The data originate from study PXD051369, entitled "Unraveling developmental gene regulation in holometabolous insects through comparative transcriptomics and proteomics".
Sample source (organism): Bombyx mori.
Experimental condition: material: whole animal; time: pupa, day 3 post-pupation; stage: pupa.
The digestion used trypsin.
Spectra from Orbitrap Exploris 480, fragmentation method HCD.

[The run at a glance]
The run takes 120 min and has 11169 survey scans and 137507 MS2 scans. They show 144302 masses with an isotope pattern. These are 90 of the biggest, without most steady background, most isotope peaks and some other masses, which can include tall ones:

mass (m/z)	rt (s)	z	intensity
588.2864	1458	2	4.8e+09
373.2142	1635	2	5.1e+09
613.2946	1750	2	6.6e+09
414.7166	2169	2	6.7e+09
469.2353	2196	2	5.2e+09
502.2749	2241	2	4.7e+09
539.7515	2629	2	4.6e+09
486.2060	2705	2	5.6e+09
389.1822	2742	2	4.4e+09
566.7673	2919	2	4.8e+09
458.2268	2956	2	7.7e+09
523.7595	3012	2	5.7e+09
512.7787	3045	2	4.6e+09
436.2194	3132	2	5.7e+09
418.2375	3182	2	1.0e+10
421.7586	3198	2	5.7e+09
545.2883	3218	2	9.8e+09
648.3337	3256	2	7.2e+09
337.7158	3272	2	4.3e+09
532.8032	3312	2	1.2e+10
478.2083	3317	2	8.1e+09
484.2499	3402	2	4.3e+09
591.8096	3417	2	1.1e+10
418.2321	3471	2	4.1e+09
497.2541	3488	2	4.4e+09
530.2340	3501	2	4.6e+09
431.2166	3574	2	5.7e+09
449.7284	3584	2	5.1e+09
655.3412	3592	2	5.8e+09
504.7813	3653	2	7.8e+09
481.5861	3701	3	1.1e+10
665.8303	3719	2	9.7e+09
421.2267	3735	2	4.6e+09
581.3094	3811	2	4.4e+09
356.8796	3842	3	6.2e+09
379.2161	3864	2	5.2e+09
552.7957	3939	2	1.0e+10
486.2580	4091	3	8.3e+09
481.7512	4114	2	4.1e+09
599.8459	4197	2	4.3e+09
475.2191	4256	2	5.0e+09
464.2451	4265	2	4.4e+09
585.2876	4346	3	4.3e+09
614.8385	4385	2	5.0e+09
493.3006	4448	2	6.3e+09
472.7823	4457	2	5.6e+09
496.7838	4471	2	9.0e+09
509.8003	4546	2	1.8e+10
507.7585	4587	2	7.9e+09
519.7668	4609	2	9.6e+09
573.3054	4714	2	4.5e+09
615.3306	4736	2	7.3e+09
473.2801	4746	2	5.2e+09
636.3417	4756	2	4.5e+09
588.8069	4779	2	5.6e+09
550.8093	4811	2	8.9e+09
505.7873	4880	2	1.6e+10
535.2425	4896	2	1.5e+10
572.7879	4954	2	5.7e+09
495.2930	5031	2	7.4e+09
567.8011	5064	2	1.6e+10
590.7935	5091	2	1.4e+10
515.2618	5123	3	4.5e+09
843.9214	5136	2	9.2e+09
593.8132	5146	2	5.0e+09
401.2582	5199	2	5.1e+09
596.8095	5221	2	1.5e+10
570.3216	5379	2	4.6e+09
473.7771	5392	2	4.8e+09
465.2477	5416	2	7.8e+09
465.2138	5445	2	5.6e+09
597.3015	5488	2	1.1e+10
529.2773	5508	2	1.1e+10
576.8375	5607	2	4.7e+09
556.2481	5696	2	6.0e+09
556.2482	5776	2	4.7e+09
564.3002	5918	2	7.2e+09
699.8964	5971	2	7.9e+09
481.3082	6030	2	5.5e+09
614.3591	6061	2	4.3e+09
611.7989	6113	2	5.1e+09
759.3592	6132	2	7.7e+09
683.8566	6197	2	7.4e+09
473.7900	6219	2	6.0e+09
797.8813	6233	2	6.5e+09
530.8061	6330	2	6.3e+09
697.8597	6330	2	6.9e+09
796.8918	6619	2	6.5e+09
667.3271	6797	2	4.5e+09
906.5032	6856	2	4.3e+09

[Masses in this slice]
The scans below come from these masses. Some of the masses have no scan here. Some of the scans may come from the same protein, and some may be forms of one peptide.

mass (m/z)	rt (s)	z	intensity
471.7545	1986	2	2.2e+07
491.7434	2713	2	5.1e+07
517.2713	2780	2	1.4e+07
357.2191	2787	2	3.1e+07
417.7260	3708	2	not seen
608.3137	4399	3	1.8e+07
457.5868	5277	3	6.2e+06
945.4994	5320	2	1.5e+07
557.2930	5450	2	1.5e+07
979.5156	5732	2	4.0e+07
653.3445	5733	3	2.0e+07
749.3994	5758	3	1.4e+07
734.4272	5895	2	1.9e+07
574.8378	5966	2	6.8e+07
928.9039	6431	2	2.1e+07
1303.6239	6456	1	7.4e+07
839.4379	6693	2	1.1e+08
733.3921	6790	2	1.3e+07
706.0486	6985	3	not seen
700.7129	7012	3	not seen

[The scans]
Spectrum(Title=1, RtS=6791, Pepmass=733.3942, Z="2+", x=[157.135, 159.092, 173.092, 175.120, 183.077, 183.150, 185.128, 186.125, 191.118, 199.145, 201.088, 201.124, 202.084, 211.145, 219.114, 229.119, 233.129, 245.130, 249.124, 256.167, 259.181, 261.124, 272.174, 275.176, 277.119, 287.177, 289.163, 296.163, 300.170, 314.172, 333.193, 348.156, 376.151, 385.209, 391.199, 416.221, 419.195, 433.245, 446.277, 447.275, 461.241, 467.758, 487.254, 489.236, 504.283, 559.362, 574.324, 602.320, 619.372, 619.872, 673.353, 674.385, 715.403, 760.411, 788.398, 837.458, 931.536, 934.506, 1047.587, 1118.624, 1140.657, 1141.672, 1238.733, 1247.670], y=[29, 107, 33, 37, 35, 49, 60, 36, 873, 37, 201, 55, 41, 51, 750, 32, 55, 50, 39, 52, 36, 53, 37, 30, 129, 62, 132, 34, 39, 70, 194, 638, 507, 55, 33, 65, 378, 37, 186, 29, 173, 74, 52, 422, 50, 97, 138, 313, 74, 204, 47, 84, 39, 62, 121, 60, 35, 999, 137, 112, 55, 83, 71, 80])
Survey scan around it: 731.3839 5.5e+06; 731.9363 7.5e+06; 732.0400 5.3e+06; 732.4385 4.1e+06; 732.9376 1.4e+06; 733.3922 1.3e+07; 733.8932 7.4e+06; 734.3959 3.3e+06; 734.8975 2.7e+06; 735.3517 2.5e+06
First choice: AFEALPYDILWK
Match confidence: 99%
Close rivals: none in contention
Ion assignments:
| m/z | ion |
|---|---|
| 157.135 | int. AL-CO |
| 159.092 | immonium W |
| 173.092 | int. EA-CO |
| 183.077 | int. EA-H2O |
| 183.150 | int. LP-CO |
| 185.128 | int. AL |
| 191.118 | a2 |
| 201.088 | int. EA |
| 201.124 | int. DI-CO |
| 211.145 | int. LP |
| 219.114 | b2 |
| 229.119 | int. DI |
| 233.129 | int. PY-CO |
| 249.124 | int. FE-CO |
| 261.124 | int. PY |
| 272.174 | int. LW-CO |
| 277.119 | int. FE |
| 296.163 | int. EAL-H2O |
| 300.170 | int. LW |
| 314.172 | int. EAL |
| 333.193 | y2 |
| 348.156 | b3 |
| 376.151 | int. PYD |
| 391.199 | a4 |
| 419.195 | b4 |
| 446.277 | y3 |
| 461.241 | int. FEAL |
| 467.758 | y7²⁺ |
| 489.236 | int. LPYD |
| 559.362 | y4 |
| 602.320 | int. PYDIL |
| 674.385 | y5 |
| 788.398 | int. PYDILW |
| 837.458 | y6 |
| 934.506 | y7 |
| 1047.587 | y8 |
| 1118.624 | y9 |
| 1247.670 | y10 |

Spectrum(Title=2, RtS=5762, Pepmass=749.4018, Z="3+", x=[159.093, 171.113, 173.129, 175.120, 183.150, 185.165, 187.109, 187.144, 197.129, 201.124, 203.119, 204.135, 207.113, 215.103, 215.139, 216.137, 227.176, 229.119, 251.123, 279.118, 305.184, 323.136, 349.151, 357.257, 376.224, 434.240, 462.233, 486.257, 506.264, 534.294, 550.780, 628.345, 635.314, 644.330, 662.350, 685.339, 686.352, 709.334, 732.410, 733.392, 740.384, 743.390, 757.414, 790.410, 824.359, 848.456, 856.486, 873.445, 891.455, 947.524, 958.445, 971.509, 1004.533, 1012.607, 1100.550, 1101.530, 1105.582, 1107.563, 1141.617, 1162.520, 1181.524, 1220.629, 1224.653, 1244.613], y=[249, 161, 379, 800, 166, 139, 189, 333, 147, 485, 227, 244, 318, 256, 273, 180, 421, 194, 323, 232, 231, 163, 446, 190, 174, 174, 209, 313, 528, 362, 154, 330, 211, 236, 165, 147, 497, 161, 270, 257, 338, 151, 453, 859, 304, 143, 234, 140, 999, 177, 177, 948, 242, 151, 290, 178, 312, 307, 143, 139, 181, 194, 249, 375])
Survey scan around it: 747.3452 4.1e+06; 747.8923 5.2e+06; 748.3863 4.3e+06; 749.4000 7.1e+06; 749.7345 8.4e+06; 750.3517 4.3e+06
First choice: DLKADTIVDVATLTGAQGTATGK
Match confidence: 99%
Close rivals: none in contention
Ion assignments:
| m/z | ion |
|---|---|
| 171.113 | int. VA |
| 187.109 | y2-NH3 |
| 187.144 | int. TI-CO |
| 197.129 | int. TI-H2O |
| 201.124 | a2 |
| 204.135 | y2 |
| 215.103 | int. VD |
| 215.139 | int. TI |
| 229.119 | b2 |
| 305.184 | y3 |
| 376.224 | y4 |
| 486.257 | b9²⁺ |
| 534.294 | y6 |
| 644.330 | b6 |
| 662.350 | y7 |
| 733.392 | y8 |
| 740.384 | b7-NH3 |
| 743.390 | prec-H2O³⁺ |
| 757.414 | b7 |
| 790.410 | y9 |
| 848.456 | b17-NH3²⁺ |
| 856.486 | b8 |
| 873.445 | y10-H2O |
| 891.455 | y10 |
| 971.509 | b9 |
| 1004.533 | y11 |
| 1105.582 | y12 |
| 1141.617 | b11 |
| 1224.653 | b12-H2O |

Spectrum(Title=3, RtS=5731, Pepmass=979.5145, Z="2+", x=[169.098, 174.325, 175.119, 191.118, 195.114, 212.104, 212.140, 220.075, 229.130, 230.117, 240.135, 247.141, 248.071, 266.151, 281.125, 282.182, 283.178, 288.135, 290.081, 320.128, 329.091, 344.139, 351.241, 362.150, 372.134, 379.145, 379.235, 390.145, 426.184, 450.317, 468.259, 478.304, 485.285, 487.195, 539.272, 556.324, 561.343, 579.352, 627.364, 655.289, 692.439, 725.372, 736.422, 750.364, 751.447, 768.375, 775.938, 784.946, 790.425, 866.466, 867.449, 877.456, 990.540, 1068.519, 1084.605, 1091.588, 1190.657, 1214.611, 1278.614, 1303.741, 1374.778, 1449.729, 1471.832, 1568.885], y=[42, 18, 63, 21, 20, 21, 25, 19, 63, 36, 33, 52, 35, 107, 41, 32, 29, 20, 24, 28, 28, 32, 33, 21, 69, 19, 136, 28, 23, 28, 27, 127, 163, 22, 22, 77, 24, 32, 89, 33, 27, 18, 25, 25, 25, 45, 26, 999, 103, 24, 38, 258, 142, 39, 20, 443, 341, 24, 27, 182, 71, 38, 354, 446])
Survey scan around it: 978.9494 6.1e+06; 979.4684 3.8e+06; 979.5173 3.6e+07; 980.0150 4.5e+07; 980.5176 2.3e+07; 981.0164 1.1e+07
First choice: AASC[+57.0215]PPALVTLSYAAPAAAR
Match confidence: 99%
Close rivals: none in contention
Ion assignments:
| m/z | ion |
|---|---|
| 169.098 | int. PA |
| 175.119 | y1 |
| 195.114 | int. PP |
| 212.104 | b3-H2O |
| 220.075 | int. SC[+57.0215]-CO |
| 229.130 | y2-NH3 |
| 230.117 | b3 |
| 240.135 | int. AAP |
| 248.071 | int. SC[+57.0215] |
| 266.151 | int. PPA |
| 282.182 | int. PAL |
| 362.150 | a4 |
| 372.134 | b4-H2O |
| 379.235 | int. PPAL |
| 390.145 | b4 |
| 426.184 | int. C[+57.0215]PPA |
| 468.259 | y5-NH3 |
| 478.304 | int. PPALV |
| 485.285 | y5 |
| 487.195 | b5 |
| 556.324 | y6 |
| 579.352 | int. PPALVT |
| 627.364 | y7 |
| 655.289 | b7 |
| 736.422 | y15²⁺ |
| 750.364 | b8-H2O |
| 768.375 | b8 |
| 775.938 | y16-H2O²⁺ |
| 784.946 | y16²⁺ |
| 790.425 | y8 |
| 867.449 | b9 |
| 877.456 | y9 |
| 990.540 | y10 |
| 1091.588 | y11 |
| 1190.657 | y12 |
| 1303.741 | y13 |
| 1374.778 | y14 |
| 1471.832 | y15 |
| 1568.885 | y16 |

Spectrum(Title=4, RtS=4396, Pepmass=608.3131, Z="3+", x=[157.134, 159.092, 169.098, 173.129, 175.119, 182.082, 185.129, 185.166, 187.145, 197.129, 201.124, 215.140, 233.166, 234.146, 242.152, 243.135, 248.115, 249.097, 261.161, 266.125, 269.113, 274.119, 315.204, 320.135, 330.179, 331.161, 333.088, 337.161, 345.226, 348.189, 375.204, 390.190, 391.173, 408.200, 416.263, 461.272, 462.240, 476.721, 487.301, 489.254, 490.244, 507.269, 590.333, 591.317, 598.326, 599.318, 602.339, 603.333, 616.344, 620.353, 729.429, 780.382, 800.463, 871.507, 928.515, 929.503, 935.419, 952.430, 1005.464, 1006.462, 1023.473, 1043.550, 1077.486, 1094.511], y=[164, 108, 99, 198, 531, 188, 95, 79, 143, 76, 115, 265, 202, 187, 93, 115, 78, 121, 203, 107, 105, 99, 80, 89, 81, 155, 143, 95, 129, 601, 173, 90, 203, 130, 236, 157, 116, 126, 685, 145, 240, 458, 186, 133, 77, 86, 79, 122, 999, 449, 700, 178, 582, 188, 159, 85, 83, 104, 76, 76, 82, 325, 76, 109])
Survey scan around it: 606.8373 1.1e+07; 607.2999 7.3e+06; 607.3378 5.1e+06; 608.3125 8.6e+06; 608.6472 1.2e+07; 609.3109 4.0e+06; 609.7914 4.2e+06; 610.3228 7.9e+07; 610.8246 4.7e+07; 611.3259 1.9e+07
First choice: QHAAVLC[+57.0215]N[+0.9840]GAALEAAAVR
Match confidence: 90%
Close rivals: none in contention
Ion assignments:
| m/z | ion |
|---|---|
| 157.134 | int. AL-CO |
| 175.119 | y1 |
| 185.129 | int. AL |
| 215.140 | int. LE-CO |
| 242.152 | int. AAV |
| 243.135 | int. LE |
| 248.115 | b2-H2O |
| 249.097 | b2-NH3 |
| 266.125 | b2 |
| 320.135 | b3-NH3 |
| 333.088 | int. C[+57.0215]N[+0.9840]G |
| 337.161 | b3 |
| 345.226 | y3 |
| 390.190 | b4-H2O |
| 391.173 | b4-NH3 |
| 408.200 | b4 |
| 416.263 | y4 |
| 476.721 | b9²⁺ |
| 487.301 | y5 |
| 489.254 | b5-H2O |
| 490.244 | b5-NH3 |
| 507.269 | b5 |
| 598.326 | y6-H2O |
| 599.318 | y6-NH3 |
| 602.339 | b6-H2O |
| 603.333 | b6-NH3 |
| 616.344 | y6 |
| 620.353 | b6 |
| 729.429 | y7 |
| 780.382 | b7 |
| 800.463 | y8 |
| 871.507 | y9 |
| 928.515 | y10 |
| 952.430 | b9 |
| 1005.464 | b10-H2O |
| 1006.462 | b10-H2O+i |
| 1023.473 | b10 |
| 1043.550 | y11 |
| 1077.486 | b11-NH3 |
| 1094.511 | b11 |

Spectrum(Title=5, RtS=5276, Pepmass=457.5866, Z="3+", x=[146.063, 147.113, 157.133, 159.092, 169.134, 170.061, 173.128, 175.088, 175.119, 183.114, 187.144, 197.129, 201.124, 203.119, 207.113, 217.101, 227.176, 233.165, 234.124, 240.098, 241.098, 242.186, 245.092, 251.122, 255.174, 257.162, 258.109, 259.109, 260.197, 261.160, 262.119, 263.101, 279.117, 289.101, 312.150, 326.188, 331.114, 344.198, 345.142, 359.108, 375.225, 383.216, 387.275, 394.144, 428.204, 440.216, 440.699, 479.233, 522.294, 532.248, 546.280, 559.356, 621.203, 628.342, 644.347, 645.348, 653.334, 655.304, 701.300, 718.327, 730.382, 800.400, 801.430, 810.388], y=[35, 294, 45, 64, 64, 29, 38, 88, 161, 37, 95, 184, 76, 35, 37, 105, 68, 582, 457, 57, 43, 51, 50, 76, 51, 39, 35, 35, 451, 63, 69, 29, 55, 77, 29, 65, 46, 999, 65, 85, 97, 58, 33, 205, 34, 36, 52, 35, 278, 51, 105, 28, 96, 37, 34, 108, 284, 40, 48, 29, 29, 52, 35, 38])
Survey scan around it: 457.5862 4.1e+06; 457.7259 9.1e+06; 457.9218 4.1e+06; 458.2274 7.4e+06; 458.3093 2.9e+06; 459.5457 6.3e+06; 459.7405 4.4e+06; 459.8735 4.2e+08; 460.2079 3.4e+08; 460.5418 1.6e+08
First choice: [+42.0106]-LVLSDGVVYAHR
Match confidence: 35%
Close rivals: none in contention
Ion assignments:
| m/z | ion |
|---|---|
| 175.119 | y1 |
| 227.176 | a2 |
| 255.174 | b2 |
| 383.216 | y3 |
| 546.280 | y4 |
| 645.348 | y5 |

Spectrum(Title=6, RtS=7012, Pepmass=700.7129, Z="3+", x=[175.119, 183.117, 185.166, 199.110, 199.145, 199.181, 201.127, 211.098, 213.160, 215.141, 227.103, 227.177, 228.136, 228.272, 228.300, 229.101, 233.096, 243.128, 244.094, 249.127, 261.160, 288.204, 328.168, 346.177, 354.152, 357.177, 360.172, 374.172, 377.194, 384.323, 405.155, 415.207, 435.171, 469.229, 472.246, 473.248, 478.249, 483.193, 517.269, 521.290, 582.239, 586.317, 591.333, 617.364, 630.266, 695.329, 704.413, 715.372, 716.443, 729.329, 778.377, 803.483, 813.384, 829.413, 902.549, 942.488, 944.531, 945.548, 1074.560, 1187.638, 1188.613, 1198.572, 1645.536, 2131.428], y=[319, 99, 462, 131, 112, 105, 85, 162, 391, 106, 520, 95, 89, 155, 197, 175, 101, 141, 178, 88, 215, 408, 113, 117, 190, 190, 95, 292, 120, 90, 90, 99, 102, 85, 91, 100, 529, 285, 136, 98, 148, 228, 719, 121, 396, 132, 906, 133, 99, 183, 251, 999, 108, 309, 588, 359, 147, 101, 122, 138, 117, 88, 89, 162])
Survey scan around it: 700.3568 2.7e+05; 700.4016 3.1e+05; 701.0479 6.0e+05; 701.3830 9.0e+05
First choice: C[+39.9949]IPEFVLENIVVLITMAR
Match confidence: 70%
Close rivals: none in contention
Ion assignments:
| m/z | ion |
|---|---|
| 175.119 | y1 |
| 185.166 | int. VL-CO |
| 199.110 | int. PE-CO |
| 199.145 | int. VV |
| 199.181 | int. LI-CO |
| 213.160 | int. VL |
| 215.141 | int. IT |
| 227.103 | int. PE |
| 227.177 | int. LI |
| 228.136 | int. NI |
| 229.101 | a2 |
| 233.096 | int. TM |
| 244.094 | int. EN |
| 354.152 | b3 |
| 357.177 | int. LEN |
| 360.172 | y3-NH3 |
| 374.172 | int. PEF |
| 377.194 | y3 |
| 478.249 | y4 |
| 483.193 | b4 |
| 591.333 | y5 |
| 630.266 | b5 |
| 704.413 | y6 |
| 715.372 | int. PEFVLE |
| 729.329 | b6 |
| 803.483 | y7 |
| 902.549 | y8 |
| 1198.572 | b10 |

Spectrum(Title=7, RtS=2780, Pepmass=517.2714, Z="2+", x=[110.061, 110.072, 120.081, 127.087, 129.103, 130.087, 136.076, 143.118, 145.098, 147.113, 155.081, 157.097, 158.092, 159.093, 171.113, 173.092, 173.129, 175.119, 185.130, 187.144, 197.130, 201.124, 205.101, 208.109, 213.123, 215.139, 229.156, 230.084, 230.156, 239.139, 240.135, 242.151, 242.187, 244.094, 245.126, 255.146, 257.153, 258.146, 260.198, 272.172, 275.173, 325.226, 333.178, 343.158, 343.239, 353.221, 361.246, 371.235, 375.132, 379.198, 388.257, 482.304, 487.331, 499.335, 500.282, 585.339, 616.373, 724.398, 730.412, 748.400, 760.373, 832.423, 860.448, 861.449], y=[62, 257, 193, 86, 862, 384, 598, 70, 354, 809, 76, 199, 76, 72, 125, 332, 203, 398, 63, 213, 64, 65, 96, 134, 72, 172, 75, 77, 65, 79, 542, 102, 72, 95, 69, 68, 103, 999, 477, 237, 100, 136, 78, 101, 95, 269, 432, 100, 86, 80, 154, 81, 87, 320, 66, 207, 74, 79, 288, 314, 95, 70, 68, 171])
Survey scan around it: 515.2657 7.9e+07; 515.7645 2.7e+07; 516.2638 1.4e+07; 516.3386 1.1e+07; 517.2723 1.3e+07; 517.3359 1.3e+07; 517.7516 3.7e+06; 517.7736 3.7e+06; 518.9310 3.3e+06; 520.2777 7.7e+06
First choice: ATMNEVLQK
Match confidence: 99%
Close rivals: none in contention
Ion assignments:
| m/z | ion |
|---|---|
| 129.103 | y1-H2O |
| 130.087 | y1-NH3 |
| 145.098 | a2 |
| 147.113 | y1 |
| 155.081 | b2-H2O |
| 173.092 | b2 |
| 258.146 | y2-NH3 |
| 275.173 | y2 |
| 375.132 | int. MNE |
| 388.257 | y3 |
| 487.331 | y4 |
| 616.373 | y5 |
| 730.412 | y6 |
| 861.449 | y7 |

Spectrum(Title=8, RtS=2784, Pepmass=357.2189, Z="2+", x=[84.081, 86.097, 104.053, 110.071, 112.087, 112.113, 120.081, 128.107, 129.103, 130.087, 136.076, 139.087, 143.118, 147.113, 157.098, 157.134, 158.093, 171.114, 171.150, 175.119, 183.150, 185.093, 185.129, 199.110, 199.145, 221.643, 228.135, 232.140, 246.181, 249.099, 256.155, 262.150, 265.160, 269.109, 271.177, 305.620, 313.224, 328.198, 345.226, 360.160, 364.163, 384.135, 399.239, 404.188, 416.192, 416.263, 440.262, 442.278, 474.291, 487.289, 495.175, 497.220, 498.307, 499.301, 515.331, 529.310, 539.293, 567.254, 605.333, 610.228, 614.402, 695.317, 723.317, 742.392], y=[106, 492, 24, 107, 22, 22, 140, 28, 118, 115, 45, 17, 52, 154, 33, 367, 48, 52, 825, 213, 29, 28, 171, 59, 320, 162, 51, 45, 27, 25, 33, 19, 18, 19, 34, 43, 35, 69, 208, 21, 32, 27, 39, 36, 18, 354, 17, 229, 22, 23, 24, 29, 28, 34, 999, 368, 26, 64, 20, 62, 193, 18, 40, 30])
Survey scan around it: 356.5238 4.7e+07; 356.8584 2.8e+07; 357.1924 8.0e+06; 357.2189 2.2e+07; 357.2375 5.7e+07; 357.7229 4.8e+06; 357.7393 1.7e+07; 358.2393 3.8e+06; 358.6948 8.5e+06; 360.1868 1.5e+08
First choice: ALSPLGR
Match confidence: 95%
Close rivals: none in contention
Ion assignments:
| m/z | ion |
|---|---|
| 86.097 | immonium L/I |
| 112.087 | immonium R-NH3 |
| 157.134 | a2 |
| 158.093 | y1-NH3 |
| 175.119 | y1 |
| 185.129 | b2 |
| 221.643 | y4²⁺ |
| 232.140 | y2 |
| 256.155 | y5-H2O²⁺ |
| 265.160 | y5²⁺ |
| 328.198 | y3-NH3 |
| 345.226 | y3 |
| 442.278 | y4 |
| 529.310 | y5 |

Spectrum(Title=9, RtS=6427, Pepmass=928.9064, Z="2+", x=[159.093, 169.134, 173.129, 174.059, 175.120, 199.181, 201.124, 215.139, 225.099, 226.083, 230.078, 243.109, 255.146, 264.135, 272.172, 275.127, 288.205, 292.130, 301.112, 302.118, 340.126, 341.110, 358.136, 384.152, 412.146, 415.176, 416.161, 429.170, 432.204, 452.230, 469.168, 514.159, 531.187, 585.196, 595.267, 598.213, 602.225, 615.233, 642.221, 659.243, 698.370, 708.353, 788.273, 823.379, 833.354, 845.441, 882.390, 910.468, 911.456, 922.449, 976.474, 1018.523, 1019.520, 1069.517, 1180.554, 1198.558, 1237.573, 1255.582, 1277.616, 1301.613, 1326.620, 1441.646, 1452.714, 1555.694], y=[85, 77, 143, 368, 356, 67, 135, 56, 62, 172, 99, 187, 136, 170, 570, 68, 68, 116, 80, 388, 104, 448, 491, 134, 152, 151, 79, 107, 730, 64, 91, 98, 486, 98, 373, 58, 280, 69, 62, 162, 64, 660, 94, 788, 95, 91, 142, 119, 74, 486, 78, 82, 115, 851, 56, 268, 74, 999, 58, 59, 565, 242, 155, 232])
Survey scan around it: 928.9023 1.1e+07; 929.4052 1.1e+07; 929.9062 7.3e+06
First choice: [+42.0106]-MQNDAGEFVDLYC[+57.0215]PR
Match confidence: 99%
Close rivals: none in contention
Ion assignments:
| m/z | ion |
|---|---|
| 174.059 | b1 |
| 175.120 | y1 |
| 230.078 | int. ND |
| 243.109 | int. QN |
| 255.146 | y2-NH3 |
| 272.172 | y2 |
| 302.118 | b2 |
| 358.136 | int. QND |
| 415.176 | y3-NH3 |
| 416.161 | b3 |
| 432.204 | y3 |
| 514.159 | b4-NH3 |
| 531.187 | b4 |
| 585.196 | b5-NH3 |
| 595.267 | y4 |
| 602.225 | b5 |
| 642.221 | b6-NH3 |
| 659.243 | b6 |
| 708.353 | y5 |
| 823.379 | y6 |
| 922.449 | y7 |
| 1069.517 | y8 |
| 1180.554 | y9-H2O |
| 1198.558 | y9 |
| 1237.573 | y10-H2O |
| 1255.582 | y10 |
| 1326.620 | y11 |
| 1441.646 | y12 |
| 1555.694 | y13 |

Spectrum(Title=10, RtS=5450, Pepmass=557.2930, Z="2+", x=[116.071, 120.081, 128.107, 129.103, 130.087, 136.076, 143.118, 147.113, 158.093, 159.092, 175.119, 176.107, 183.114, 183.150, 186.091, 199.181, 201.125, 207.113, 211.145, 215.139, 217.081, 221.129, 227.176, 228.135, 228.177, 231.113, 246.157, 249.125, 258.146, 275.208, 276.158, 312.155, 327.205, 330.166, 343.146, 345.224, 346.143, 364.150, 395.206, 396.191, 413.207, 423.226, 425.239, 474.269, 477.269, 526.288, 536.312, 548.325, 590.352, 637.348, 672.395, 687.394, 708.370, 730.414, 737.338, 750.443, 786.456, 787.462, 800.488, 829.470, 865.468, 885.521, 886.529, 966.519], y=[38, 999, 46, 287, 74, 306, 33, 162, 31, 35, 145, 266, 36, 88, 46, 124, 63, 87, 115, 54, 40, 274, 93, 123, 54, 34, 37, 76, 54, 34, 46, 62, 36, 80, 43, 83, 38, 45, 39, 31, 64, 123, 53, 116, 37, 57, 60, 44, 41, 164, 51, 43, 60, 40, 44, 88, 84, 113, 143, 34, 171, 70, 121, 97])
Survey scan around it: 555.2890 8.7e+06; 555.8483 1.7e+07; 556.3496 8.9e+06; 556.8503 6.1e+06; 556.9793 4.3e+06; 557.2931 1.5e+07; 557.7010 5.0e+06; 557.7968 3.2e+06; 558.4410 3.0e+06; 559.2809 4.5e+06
First choice: FTDLTLFEK
Match confidence: 90%
Close rivals: none in contention
Ion assignments:
| m/z | ion |
|---|---|
| 120.081 | immonium F |
| 129.103 | y1-H2O |
| 130.087 | y1-NH3 |
| 147.113 | y1 |
| 221.129 | a2 |
| 231.113 | b2-H2O |
| 249.125 | b2 |
| 258.146 | y2-H2O |
| 276.158 | y2 |
| 312.155 | int. TDL-H2O |
| 330.166 | int. TDL |
| 346.143 | b3-H2O |
| 364.150 | b3 |
| 423.226 | y3 |
| 536.312 | y4 |
| 750.443 | y6 |
| 865.468 | y7 |
| 966.519 | y8 |
Probable second peptide in the scan: INVKPLVTHHFSIEESLEAYEVAR [z=5] - y1 175.119, b2 228.135, y2 246.157, b3 327.205, y3 345.224, y4 474.269, y6 708.370

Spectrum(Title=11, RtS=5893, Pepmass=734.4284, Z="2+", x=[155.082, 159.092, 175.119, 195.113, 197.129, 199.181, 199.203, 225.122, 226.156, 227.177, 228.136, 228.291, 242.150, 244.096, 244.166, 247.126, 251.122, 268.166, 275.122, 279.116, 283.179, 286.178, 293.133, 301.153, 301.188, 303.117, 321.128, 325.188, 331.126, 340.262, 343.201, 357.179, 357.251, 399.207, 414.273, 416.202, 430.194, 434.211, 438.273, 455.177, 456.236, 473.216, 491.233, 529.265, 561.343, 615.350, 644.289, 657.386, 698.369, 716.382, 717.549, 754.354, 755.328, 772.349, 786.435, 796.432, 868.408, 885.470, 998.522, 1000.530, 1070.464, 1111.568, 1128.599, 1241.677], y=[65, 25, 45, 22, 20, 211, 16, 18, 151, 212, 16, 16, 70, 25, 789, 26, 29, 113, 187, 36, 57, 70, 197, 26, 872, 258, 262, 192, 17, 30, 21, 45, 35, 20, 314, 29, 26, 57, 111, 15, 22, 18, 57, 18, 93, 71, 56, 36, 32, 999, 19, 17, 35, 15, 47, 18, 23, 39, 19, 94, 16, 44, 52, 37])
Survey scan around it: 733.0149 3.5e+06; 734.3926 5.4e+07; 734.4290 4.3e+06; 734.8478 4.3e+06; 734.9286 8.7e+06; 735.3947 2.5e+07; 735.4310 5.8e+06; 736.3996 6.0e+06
First choice: LLLQDVESNVIPK
Match confidence: 99%
Close rivals: none in contention
Ion assignments:
| m/z | ion |
|---|---|
| 199.181 | a2 |
| 226.156 | y2-H2O |
| 227.177 | b2 |
| 244.166 | y2 |
| 301.153 | int. SNV |
| 331.126 | int. ESN |
| 340.262 | b3 |
| 357.179 | int. LQD |
| 357.251 | y3 |
| 430.194 | int. VESN |
| 657.386 | y6 |
| 786.435 | y7 |
| 1000.530 | y9 |
| 1111.568 | y10-NH3 |
| 1128.599 | y10 |
| 1241.677 | y11 |

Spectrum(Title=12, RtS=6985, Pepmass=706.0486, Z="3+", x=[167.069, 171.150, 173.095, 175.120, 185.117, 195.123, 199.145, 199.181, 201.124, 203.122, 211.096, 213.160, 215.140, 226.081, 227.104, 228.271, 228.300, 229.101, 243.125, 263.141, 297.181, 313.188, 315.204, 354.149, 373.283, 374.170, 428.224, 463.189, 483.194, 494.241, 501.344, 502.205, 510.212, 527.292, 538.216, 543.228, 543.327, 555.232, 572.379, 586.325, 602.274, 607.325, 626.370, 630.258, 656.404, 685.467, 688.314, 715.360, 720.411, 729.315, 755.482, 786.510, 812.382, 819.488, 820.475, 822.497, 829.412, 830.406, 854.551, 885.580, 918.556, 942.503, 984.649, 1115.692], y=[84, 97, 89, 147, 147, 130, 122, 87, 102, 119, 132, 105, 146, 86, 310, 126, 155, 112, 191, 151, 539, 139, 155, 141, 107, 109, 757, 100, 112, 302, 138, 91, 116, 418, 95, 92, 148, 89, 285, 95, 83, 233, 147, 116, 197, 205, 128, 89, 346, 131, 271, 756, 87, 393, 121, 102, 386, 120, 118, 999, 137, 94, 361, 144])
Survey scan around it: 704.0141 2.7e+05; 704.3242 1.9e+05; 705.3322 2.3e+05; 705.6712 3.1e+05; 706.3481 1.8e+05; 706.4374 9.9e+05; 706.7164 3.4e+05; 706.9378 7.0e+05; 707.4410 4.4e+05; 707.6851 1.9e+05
First choice: C[+39.9949]IPEFVLENIVVLITM[+15.9949]AR
Match confidence: 70%
Close rivals: none in contention
Ion assignments:
| m/z | ion |
|---|---|
| 175.120 | y1 |
| 229.101 | a2 |
| 354.149 | b3 |
| 483.194 | b4 |
| 494.241 | y4 |
| 543.327 | y5-CH4SO |
| 607.325 | y5 |
| 630.258 | b5 |
| 720.411 | y6 |
| 755.482 | y7-CH4SO |
| 819.488 | y7 |
| 854.551 | y8-CH4SO |
| 918.556 | y8 |

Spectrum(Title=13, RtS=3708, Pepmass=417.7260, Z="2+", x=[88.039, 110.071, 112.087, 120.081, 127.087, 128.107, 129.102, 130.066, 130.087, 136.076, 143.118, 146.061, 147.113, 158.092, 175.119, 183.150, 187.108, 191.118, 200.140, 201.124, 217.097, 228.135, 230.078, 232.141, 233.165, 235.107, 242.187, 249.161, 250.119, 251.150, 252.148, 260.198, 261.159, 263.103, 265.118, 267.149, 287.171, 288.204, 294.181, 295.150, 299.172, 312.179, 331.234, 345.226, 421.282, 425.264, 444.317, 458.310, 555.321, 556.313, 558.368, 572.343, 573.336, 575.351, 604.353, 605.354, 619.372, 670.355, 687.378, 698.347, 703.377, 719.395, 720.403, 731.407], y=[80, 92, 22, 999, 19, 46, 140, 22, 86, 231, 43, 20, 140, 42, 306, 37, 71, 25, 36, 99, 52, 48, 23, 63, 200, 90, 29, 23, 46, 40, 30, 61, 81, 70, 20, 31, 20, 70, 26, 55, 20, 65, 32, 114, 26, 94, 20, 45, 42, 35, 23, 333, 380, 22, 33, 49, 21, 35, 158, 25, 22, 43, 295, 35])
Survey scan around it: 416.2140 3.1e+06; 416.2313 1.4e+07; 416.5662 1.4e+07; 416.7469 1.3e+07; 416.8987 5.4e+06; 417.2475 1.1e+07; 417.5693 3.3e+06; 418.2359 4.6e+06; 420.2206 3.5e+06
First choice: FNDILGR
Match confidence: 60%
Close rivals: FDNILGR - 25%
The fragments do not clearly separate these candidates.
Ion assignments for the first candidate:
| m/z | ion |
|---|---|
| 88.039 | immonium D |
| 112.087 | immonium R-NH3 |
| 120.081 | immonium F |
| 158.092 | y1-NH3 |
| 175.119 | y1 |
| 232.141 | y2 |
| 287.171 | y5²⁺ |
| 345.226 | y3 |
| 458.310 | y4 |
| 555.321 | y5-H2O |
| 556.313 | y5-NH3 |
| 573.336 | y5 |
| 670.355 | y6-NH3 |
| 687.378 | y6 |

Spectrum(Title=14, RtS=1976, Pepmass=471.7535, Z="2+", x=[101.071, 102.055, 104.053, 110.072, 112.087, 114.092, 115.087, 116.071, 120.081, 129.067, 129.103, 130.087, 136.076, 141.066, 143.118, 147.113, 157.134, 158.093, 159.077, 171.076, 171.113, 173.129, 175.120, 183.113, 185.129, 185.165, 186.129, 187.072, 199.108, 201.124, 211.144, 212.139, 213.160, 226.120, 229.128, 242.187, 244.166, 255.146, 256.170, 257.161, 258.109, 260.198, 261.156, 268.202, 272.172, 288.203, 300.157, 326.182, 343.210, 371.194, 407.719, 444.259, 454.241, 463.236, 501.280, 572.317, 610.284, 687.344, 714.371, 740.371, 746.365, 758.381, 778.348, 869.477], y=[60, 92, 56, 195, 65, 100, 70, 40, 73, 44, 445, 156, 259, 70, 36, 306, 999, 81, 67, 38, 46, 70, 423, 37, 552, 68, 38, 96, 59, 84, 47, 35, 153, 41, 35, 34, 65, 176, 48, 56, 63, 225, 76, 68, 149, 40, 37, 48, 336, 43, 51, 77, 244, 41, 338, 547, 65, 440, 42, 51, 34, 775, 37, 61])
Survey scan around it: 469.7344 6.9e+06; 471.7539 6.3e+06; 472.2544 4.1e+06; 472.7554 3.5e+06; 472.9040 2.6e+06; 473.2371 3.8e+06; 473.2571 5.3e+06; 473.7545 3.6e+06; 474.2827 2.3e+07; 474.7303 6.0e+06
First choice: ALADAGTAPR
Match confidence: 99%
Close rivals: none in contention
Ion assignments:
| m/z | ion |
|---|---|
| 101.071 | int. AG-CO |
| 112.087 | immonium R-NH3 |
| 129.067 | int. AG |
| 141.066 | int. GT-H2O |
| 157.134 | a2 |
| 158.093 | y1-NH3 |
| 159.077 | int. GT |
| 175.120 | y1 |
| 185.129 | b2 |
| 187.072 | int. AD |
| 255.146 | y2-NH3 |
| 256.170 | b3 |
| 258.109 | int. ADA |
| 272.172 | y2 |
| 300.157 | int. LAD |
| 326.182 | y3-NH3 |
| 343.210 | y3 |
| 371.194 | b4 |
| 444.259 | y4 |
| 501.280 | y5 |
| 572.317 | y6 |
| 687.344 | y7 |
| 740.371 | y8-H2O |
| 758.381 | y8 |

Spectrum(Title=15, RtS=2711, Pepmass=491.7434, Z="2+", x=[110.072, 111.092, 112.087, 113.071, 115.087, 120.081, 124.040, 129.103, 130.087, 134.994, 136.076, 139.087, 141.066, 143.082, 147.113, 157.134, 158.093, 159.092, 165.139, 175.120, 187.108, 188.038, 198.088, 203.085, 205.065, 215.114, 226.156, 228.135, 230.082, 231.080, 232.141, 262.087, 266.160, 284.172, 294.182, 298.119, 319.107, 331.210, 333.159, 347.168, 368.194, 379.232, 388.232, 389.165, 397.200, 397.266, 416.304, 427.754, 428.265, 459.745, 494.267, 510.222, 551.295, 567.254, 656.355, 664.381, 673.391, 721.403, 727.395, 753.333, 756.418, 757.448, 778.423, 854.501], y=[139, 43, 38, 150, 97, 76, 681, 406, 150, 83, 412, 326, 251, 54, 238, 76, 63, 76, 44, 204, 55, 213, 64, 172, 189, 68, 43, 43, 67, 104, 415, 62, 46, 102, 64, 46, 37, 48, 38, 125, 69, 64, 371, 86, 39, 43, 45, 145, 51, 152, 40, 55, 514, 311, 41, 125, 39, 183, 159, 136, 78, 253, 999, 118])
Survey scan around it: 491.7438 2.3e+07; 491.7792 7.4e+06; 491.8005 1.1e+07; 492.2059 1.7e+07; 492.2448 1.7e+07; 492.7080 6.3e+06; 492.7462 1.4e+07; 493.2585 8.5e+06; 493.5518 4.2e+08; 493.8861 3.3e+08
First choice: GM[+15.9949]GGLYGVGR
Match confidence: 99%
Close rivals: none in contention
Ion assignments:
| m/z | ion |
|---|---|
| 112.087 | immonium R-NH3 |
| 136.076 | immonium Y |
| 141.066 | b2-CH4SO |
| 158.093 | y1-NH3 |
| 175.120 | y1 |
| 198.088 | b3-CH4SO |
| 205.065 | b2 |
| 215.114 | y2-NH3 |
| 228.135 | int. GGL |
| 232.141 | y2 |
| 262.087 | b3 |
| 319.107 | b4 |
| 331.210 | y3 |
| 368.194 | b5-CH4SO |
| 388.232 | y4 |
| 459.745 | prec-CH4SO²⁺ |
| 551.295 | y5 |
| 664.381 | y6 |
| 721.403 | y7 |
| 778.423 | y8 |

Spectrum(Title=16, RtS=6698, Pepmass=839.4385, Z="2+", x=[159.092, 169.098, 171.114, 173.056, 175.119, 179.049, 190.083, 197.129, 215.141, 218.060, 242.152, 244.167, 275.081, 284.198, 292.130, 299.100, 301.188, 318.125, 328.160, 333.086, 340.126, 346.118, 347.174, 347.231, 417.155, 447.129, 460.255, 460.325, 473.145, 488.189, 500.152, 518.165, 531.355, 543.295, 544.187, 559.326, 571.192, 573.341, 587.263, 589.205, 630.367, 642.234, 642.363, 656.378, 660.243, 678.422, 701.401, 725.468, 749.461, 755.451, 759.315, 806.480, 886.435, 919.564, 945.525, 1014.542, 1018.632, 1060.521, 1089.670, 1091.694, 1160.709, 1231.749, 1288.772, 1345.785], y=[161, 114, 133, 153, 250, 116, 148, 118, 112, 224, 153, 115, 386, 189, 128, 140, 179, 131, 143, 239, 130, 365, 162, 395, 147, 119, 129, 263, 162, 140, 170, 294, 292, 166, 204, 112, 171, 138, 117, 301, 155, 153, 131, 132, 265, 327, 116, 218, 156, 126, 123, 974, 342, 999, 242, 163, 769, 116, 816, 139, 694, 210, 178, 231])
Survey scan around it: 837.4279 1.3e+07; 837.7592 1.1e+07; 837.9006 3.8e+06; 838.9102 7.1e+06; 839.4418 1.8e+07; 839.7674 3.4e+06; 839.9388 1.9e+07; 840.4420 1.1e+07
First choice: GDC[+57.0215]GGAAAVLGAFALTVK
Match confidence: 99%
Close rivals: none in contention
Ion assignments:
| m/z | ion |
|---|---|
| 171.114 | int. AV |
| 173.056 | b2 |
| 197.129 | int. LT-H2O |
| 215.141 | int. LT |
| 218.060 | int. C[+57.0215]G |
| 242.152 | int. AAV |
| 275.081 | int. C[+57.0215]GG |
| 284.198 | int. AVL |
| 333.086 | b3 |
| 346.118 | int. C[+57.0215]GGA |
| 347.174 | int. GAFA |
| 347.231 | y3 |
| 447.129 | b5 |
| 500.152 | b6-H2O |
| 518.165 | b6 |
| 531.355 | y5 |
| 571.192 | b7-H2O |
| 589.205 | b7 |
| 642.234 | b8-H2O |
| 660.243 | b8 |
| 678.422 | y6 |
| 749.461 | y7 |
| 759.315 | b9 |
| 806.480 | y8 |
| 919.564 | y9 |
| 1018.632 | y10 |
| 1089.670 | y11 |
| 1160.709 | y12 |
| 1231.749 | y13 |
| 1288.772 | y14 |
| 1345.785 | y15 |

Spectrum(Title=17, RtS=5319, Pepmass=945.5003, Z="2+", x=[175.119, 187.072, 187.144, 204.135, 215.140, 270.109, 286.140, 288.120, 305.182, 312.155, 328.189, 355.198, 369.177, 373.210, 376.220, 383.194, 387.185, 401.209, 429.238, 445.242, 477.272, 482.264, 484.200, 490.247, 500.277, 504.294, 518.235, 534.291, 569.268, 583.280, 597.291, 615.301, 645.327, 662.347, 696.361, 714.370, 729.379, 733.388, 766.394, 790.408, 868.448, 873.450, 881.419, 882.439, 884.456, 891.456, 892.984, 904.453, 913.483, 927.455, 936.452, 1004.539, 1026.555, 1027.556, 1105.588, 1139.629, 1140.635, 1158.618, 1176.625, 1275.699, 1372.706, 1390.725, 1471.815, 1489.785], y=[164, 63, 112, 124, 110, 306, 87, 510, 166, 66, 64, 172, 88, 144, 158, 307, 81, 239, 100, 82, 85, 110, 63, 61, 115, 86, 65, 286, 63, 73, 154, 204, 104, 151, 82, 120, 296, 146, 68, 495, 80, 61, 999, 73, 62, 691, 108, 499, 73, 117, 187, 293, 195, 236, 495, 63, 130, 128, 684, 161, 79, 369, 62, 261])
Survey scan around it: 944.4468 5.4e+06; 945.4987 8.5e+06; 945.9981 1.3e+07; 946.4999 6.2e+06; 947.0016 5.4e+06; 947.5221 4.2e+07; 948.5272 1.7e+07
Compared with scan 2, this peptide measures about 356.20 Da lighter. Shared peaks include scan 2's y4, y6, y7, y8, y9, y10, y11 and y12. Shifted by that mass: that scan's b7 to 401.209 (b4 here), b8 to 500.277 (b5 here), b9 to 615.301 (b6 here).
First choice: ADTIVDVATLTGAQGTATGK
Match confidence: 99%
Close rivals: none in contention
Ion assignments:
| m/z | ion |
|---|---|
| 187.072 | b2 |
| 187.144 | int. TI-CO |
| 204.135 | y2 |
| 215.140 | int. TI |
| 270.109 | b3-H2O |
| 286.140 | int. DVA |
| 288.120 | b3 |
| 305.182 | y3 |
| 328.189 | int. IVD |
| 373.210 | a4 |
| 376.220 | y4 |
| 383.194 | b4-H2O |
| 387.185 | int. DVAT |
| 401.209 | b4 |
| 429.238 | int. DTIV |
| 477.272 | y5 |
| 482.264 | b5-H2O |
| 500.277 | b5 |
| 534.291 | y6 |
| 597.291 | b6-H2O |
| 615.301 | b6 |
| 645.327 | y7-NH3 |
| 662.347 | y7 |
| 696.361 | b7-H2O |
| 714.370 | b7 |
| 733.388 | y8 |
| 790.408 | y9 |
| 868.448 | b9-H2O |
| 873.450 | y10-H2O |
| 891.456 | y10 |
| 1004.539 | y11 |
| 1105.588 | y12 |
| 1158.618 | y13-H2O |
| 1176.625 | y13 |
| 1275.699 | y14 |
| 1372.706 | y15-H2O |
| 1390.725 | y15 |
| 1489.785 | y16 |

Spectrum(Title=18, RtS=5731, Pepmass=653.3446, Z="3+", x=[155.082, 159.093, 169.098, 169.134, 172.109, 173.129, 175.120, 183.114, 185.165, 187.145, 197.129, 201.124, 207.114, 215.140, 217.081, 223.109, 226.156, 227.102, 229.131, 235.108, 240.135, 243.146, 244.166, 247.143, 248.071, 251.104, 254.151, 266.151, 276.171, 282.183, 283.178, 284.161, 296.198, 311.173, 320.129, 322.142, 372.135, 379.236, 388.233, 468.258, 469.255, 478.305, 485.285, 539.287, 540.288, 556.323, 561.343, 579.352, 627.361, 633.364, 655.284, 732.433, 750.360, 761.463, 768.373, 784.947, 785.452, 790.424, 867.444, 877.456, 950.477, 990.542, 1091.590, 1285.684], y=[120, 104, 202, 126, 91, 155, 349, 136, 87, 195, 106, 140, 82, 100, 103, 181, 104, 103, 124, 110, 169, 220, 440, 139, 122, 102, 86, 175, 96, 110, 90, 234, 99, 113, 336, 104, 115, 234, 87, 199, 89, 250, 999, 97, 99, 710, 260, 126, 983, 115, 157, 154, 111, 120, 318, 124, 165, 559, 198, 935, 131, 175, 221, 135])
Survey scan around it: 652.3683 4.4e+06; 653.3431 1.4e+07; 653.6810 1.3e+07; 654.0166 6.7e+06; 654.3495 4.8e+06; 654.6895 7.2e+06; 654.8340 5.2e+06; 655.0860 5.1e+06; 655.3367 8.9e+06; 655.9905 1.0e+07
Same neutral mass as scan 3, at another charge and at about the same time. The peaks in common include that scan's y5, y6, y7, y8, y9, y10, y11 and y16²⁺.
First choice: AASC[+57.0215]PPALVTLSYAAPAAAR
Match confidence: 99%
Close rivals: none in contention
Ion assignments:
| m/z | ion |
|---|---|
| 169.098 | int. PA |
| 173.129 | int. VT-CO |
| 175.120 | y1 |
| 183.114 | int. VT-H2O |
| 187.145 | int. TL-CO |
| 197.129 | int. TL-H2O |
| 201.124 | int. VT |
| 207.114 | int. YA-CO |
| 215.140 | int. TL |
| 223.109 | int. SY-CO |
| 229.131 | y2-NH3 |
| 235.108 | int. YA |
| 240.135 | int. AAP |
| 243.146 | y5²⁺ |
| 248.071 | int. SC[+57.0215] |
| 251.104 | int. SY |
| 266.151 | int. PPA |
| 282.183 | int. PAL |
| 311.173 | int. AAPA |
| 322.142 | int. SYA |
| 372.135 | b4-H2O |
| 379.236 | int. PPAL |
| 388.233 | y4 |
| 468.258 | y5-NH3 |
| 478.305 | int. PPALV |
| 485.285 | y5 |
| 556.323 | y6 |
| 579.352 | int. PPALVT |
| 627.361 | y7 |
| 655.284 | b7 |
| 750.360 | b8-H2O |
| 768.373 | b8 |
| 784.947 | y16²⁺ |
| 785.452 | y16²⁺+i |
| 790.424 | y8 |
| 867.444 | b9 |
| 877.456 | y9 |
| 950.477 | b10-H2O |
| 990.542 | y10 |
| 1091.590 | y11 |

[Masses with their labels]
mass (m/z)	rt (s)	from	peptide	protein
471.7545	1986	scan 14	ALADAGTAPR	Ubiquitin conjugation factor E4 A (A0A8R2QUK8)
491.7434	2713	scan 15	GM[+15.9949]GGLYGVGR	Cytosol aminopeptidase domain-containing protein (A0A8R2M479)
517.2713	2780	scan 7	ATMNEVLQK	Ubiquitin conjugation factor E4 A (A0A8R2QUK8)
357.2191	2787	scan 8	ALSPLGR	Cytosol aminopeptidase domain-containing protein (A0A8R2M479)
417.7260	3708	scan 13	FNDILGR (uncertain)	Casein kinase II subunit alpha (A0A8R2C7Z9), if the peptide is right
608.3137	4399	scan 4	QHAAVLC[+57.0215]N[+0.9840]GAALEAAAVR	Cytosol aminopeptidase domain-containing protein (A0A8R2M479)
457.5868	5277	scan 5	[+42.0106]-LVLSDGVVYAHR (only a guess)	Cytosol aminopeptidase domain-containing protein (A0A8R2M479), if the peptide is right
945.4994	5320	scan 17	ADTIVDVATLTGAQGTATGK	Cytosol aminopeptidase domain-containing protein (A0A8R2M479)
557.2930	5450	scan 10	FTDLTLFEK	UGT340C2
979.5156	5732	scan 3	AASC[+57.0215]PPALVTLSYAAPAAAR	Cytosol aminopeptidase domain-containing protein (A0A8R2M479)
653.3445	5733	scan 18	AASC[+57.0215]PPALVTLSYAAPAAAR	Cytosol aminopeptidase domain-containing protein (A0A8R2M479)
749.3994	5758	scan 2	DLKADTIVDVATLTGAQGTATGK	Cytosol aminopeptidase domain-containing protein (A0A8R2M479)
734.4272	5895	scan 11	LLLQDVESNVIPK	Ubiquitin conjugation factor E4 A (A0A8R2QUK8)
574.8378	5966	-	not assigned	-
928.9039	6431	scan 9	[+42.0106]-MQNDAGEFVDLYC[+57.0215]PR	RpS21
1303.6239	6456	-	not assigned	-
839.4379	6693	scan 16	GDC[+57.0215]GGAAAVLGAFALTVK	Cytosol aminopeptidase domain-containing protein (A0A8R2M479)
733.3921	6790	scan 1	AFEALPYDILWK	UGT340C2
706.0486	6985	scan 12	C[+39.9949]IPEFVLENIVVLITM[+15.9949]AR (uncertain)	Ubiquitin conjugation factor E4 A (A0A8R2QUK8), if the peptide is right
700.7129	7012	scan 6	C[+39.9949]IPEFVLENIVVLITMAR (uncertain)	Ubiquitin conjugation factor E4 A (A0A8R2QUK8), if the peptide is right

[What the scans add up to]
- Scans 1 and 10: 2 peptides of UDP-glucuronosyltransferase (UGT340C2, G9LPT6). These scans cover residues 194-202 and 320-331 of its 524 residues.
- Scans 2, 3, 4, 8, 15, 16, 17 and 18: 7 peptides of Cytosol aminopeptidase domain-containing protein (A0A8R2M479). These scans cover residues 265-294, 323-340, 400-440 and 539-545 of its 546 residues. Scan 5 may belong here too.
- Scans 7, 11 and 14: 3 peptides of Ubiquitin conjugation factor E4 A (A0A8R2QUK8). These scans cover residues 99-111, 217-225 and 494-503 of its 1033 residues. Scans 6 and 12 may belong here too.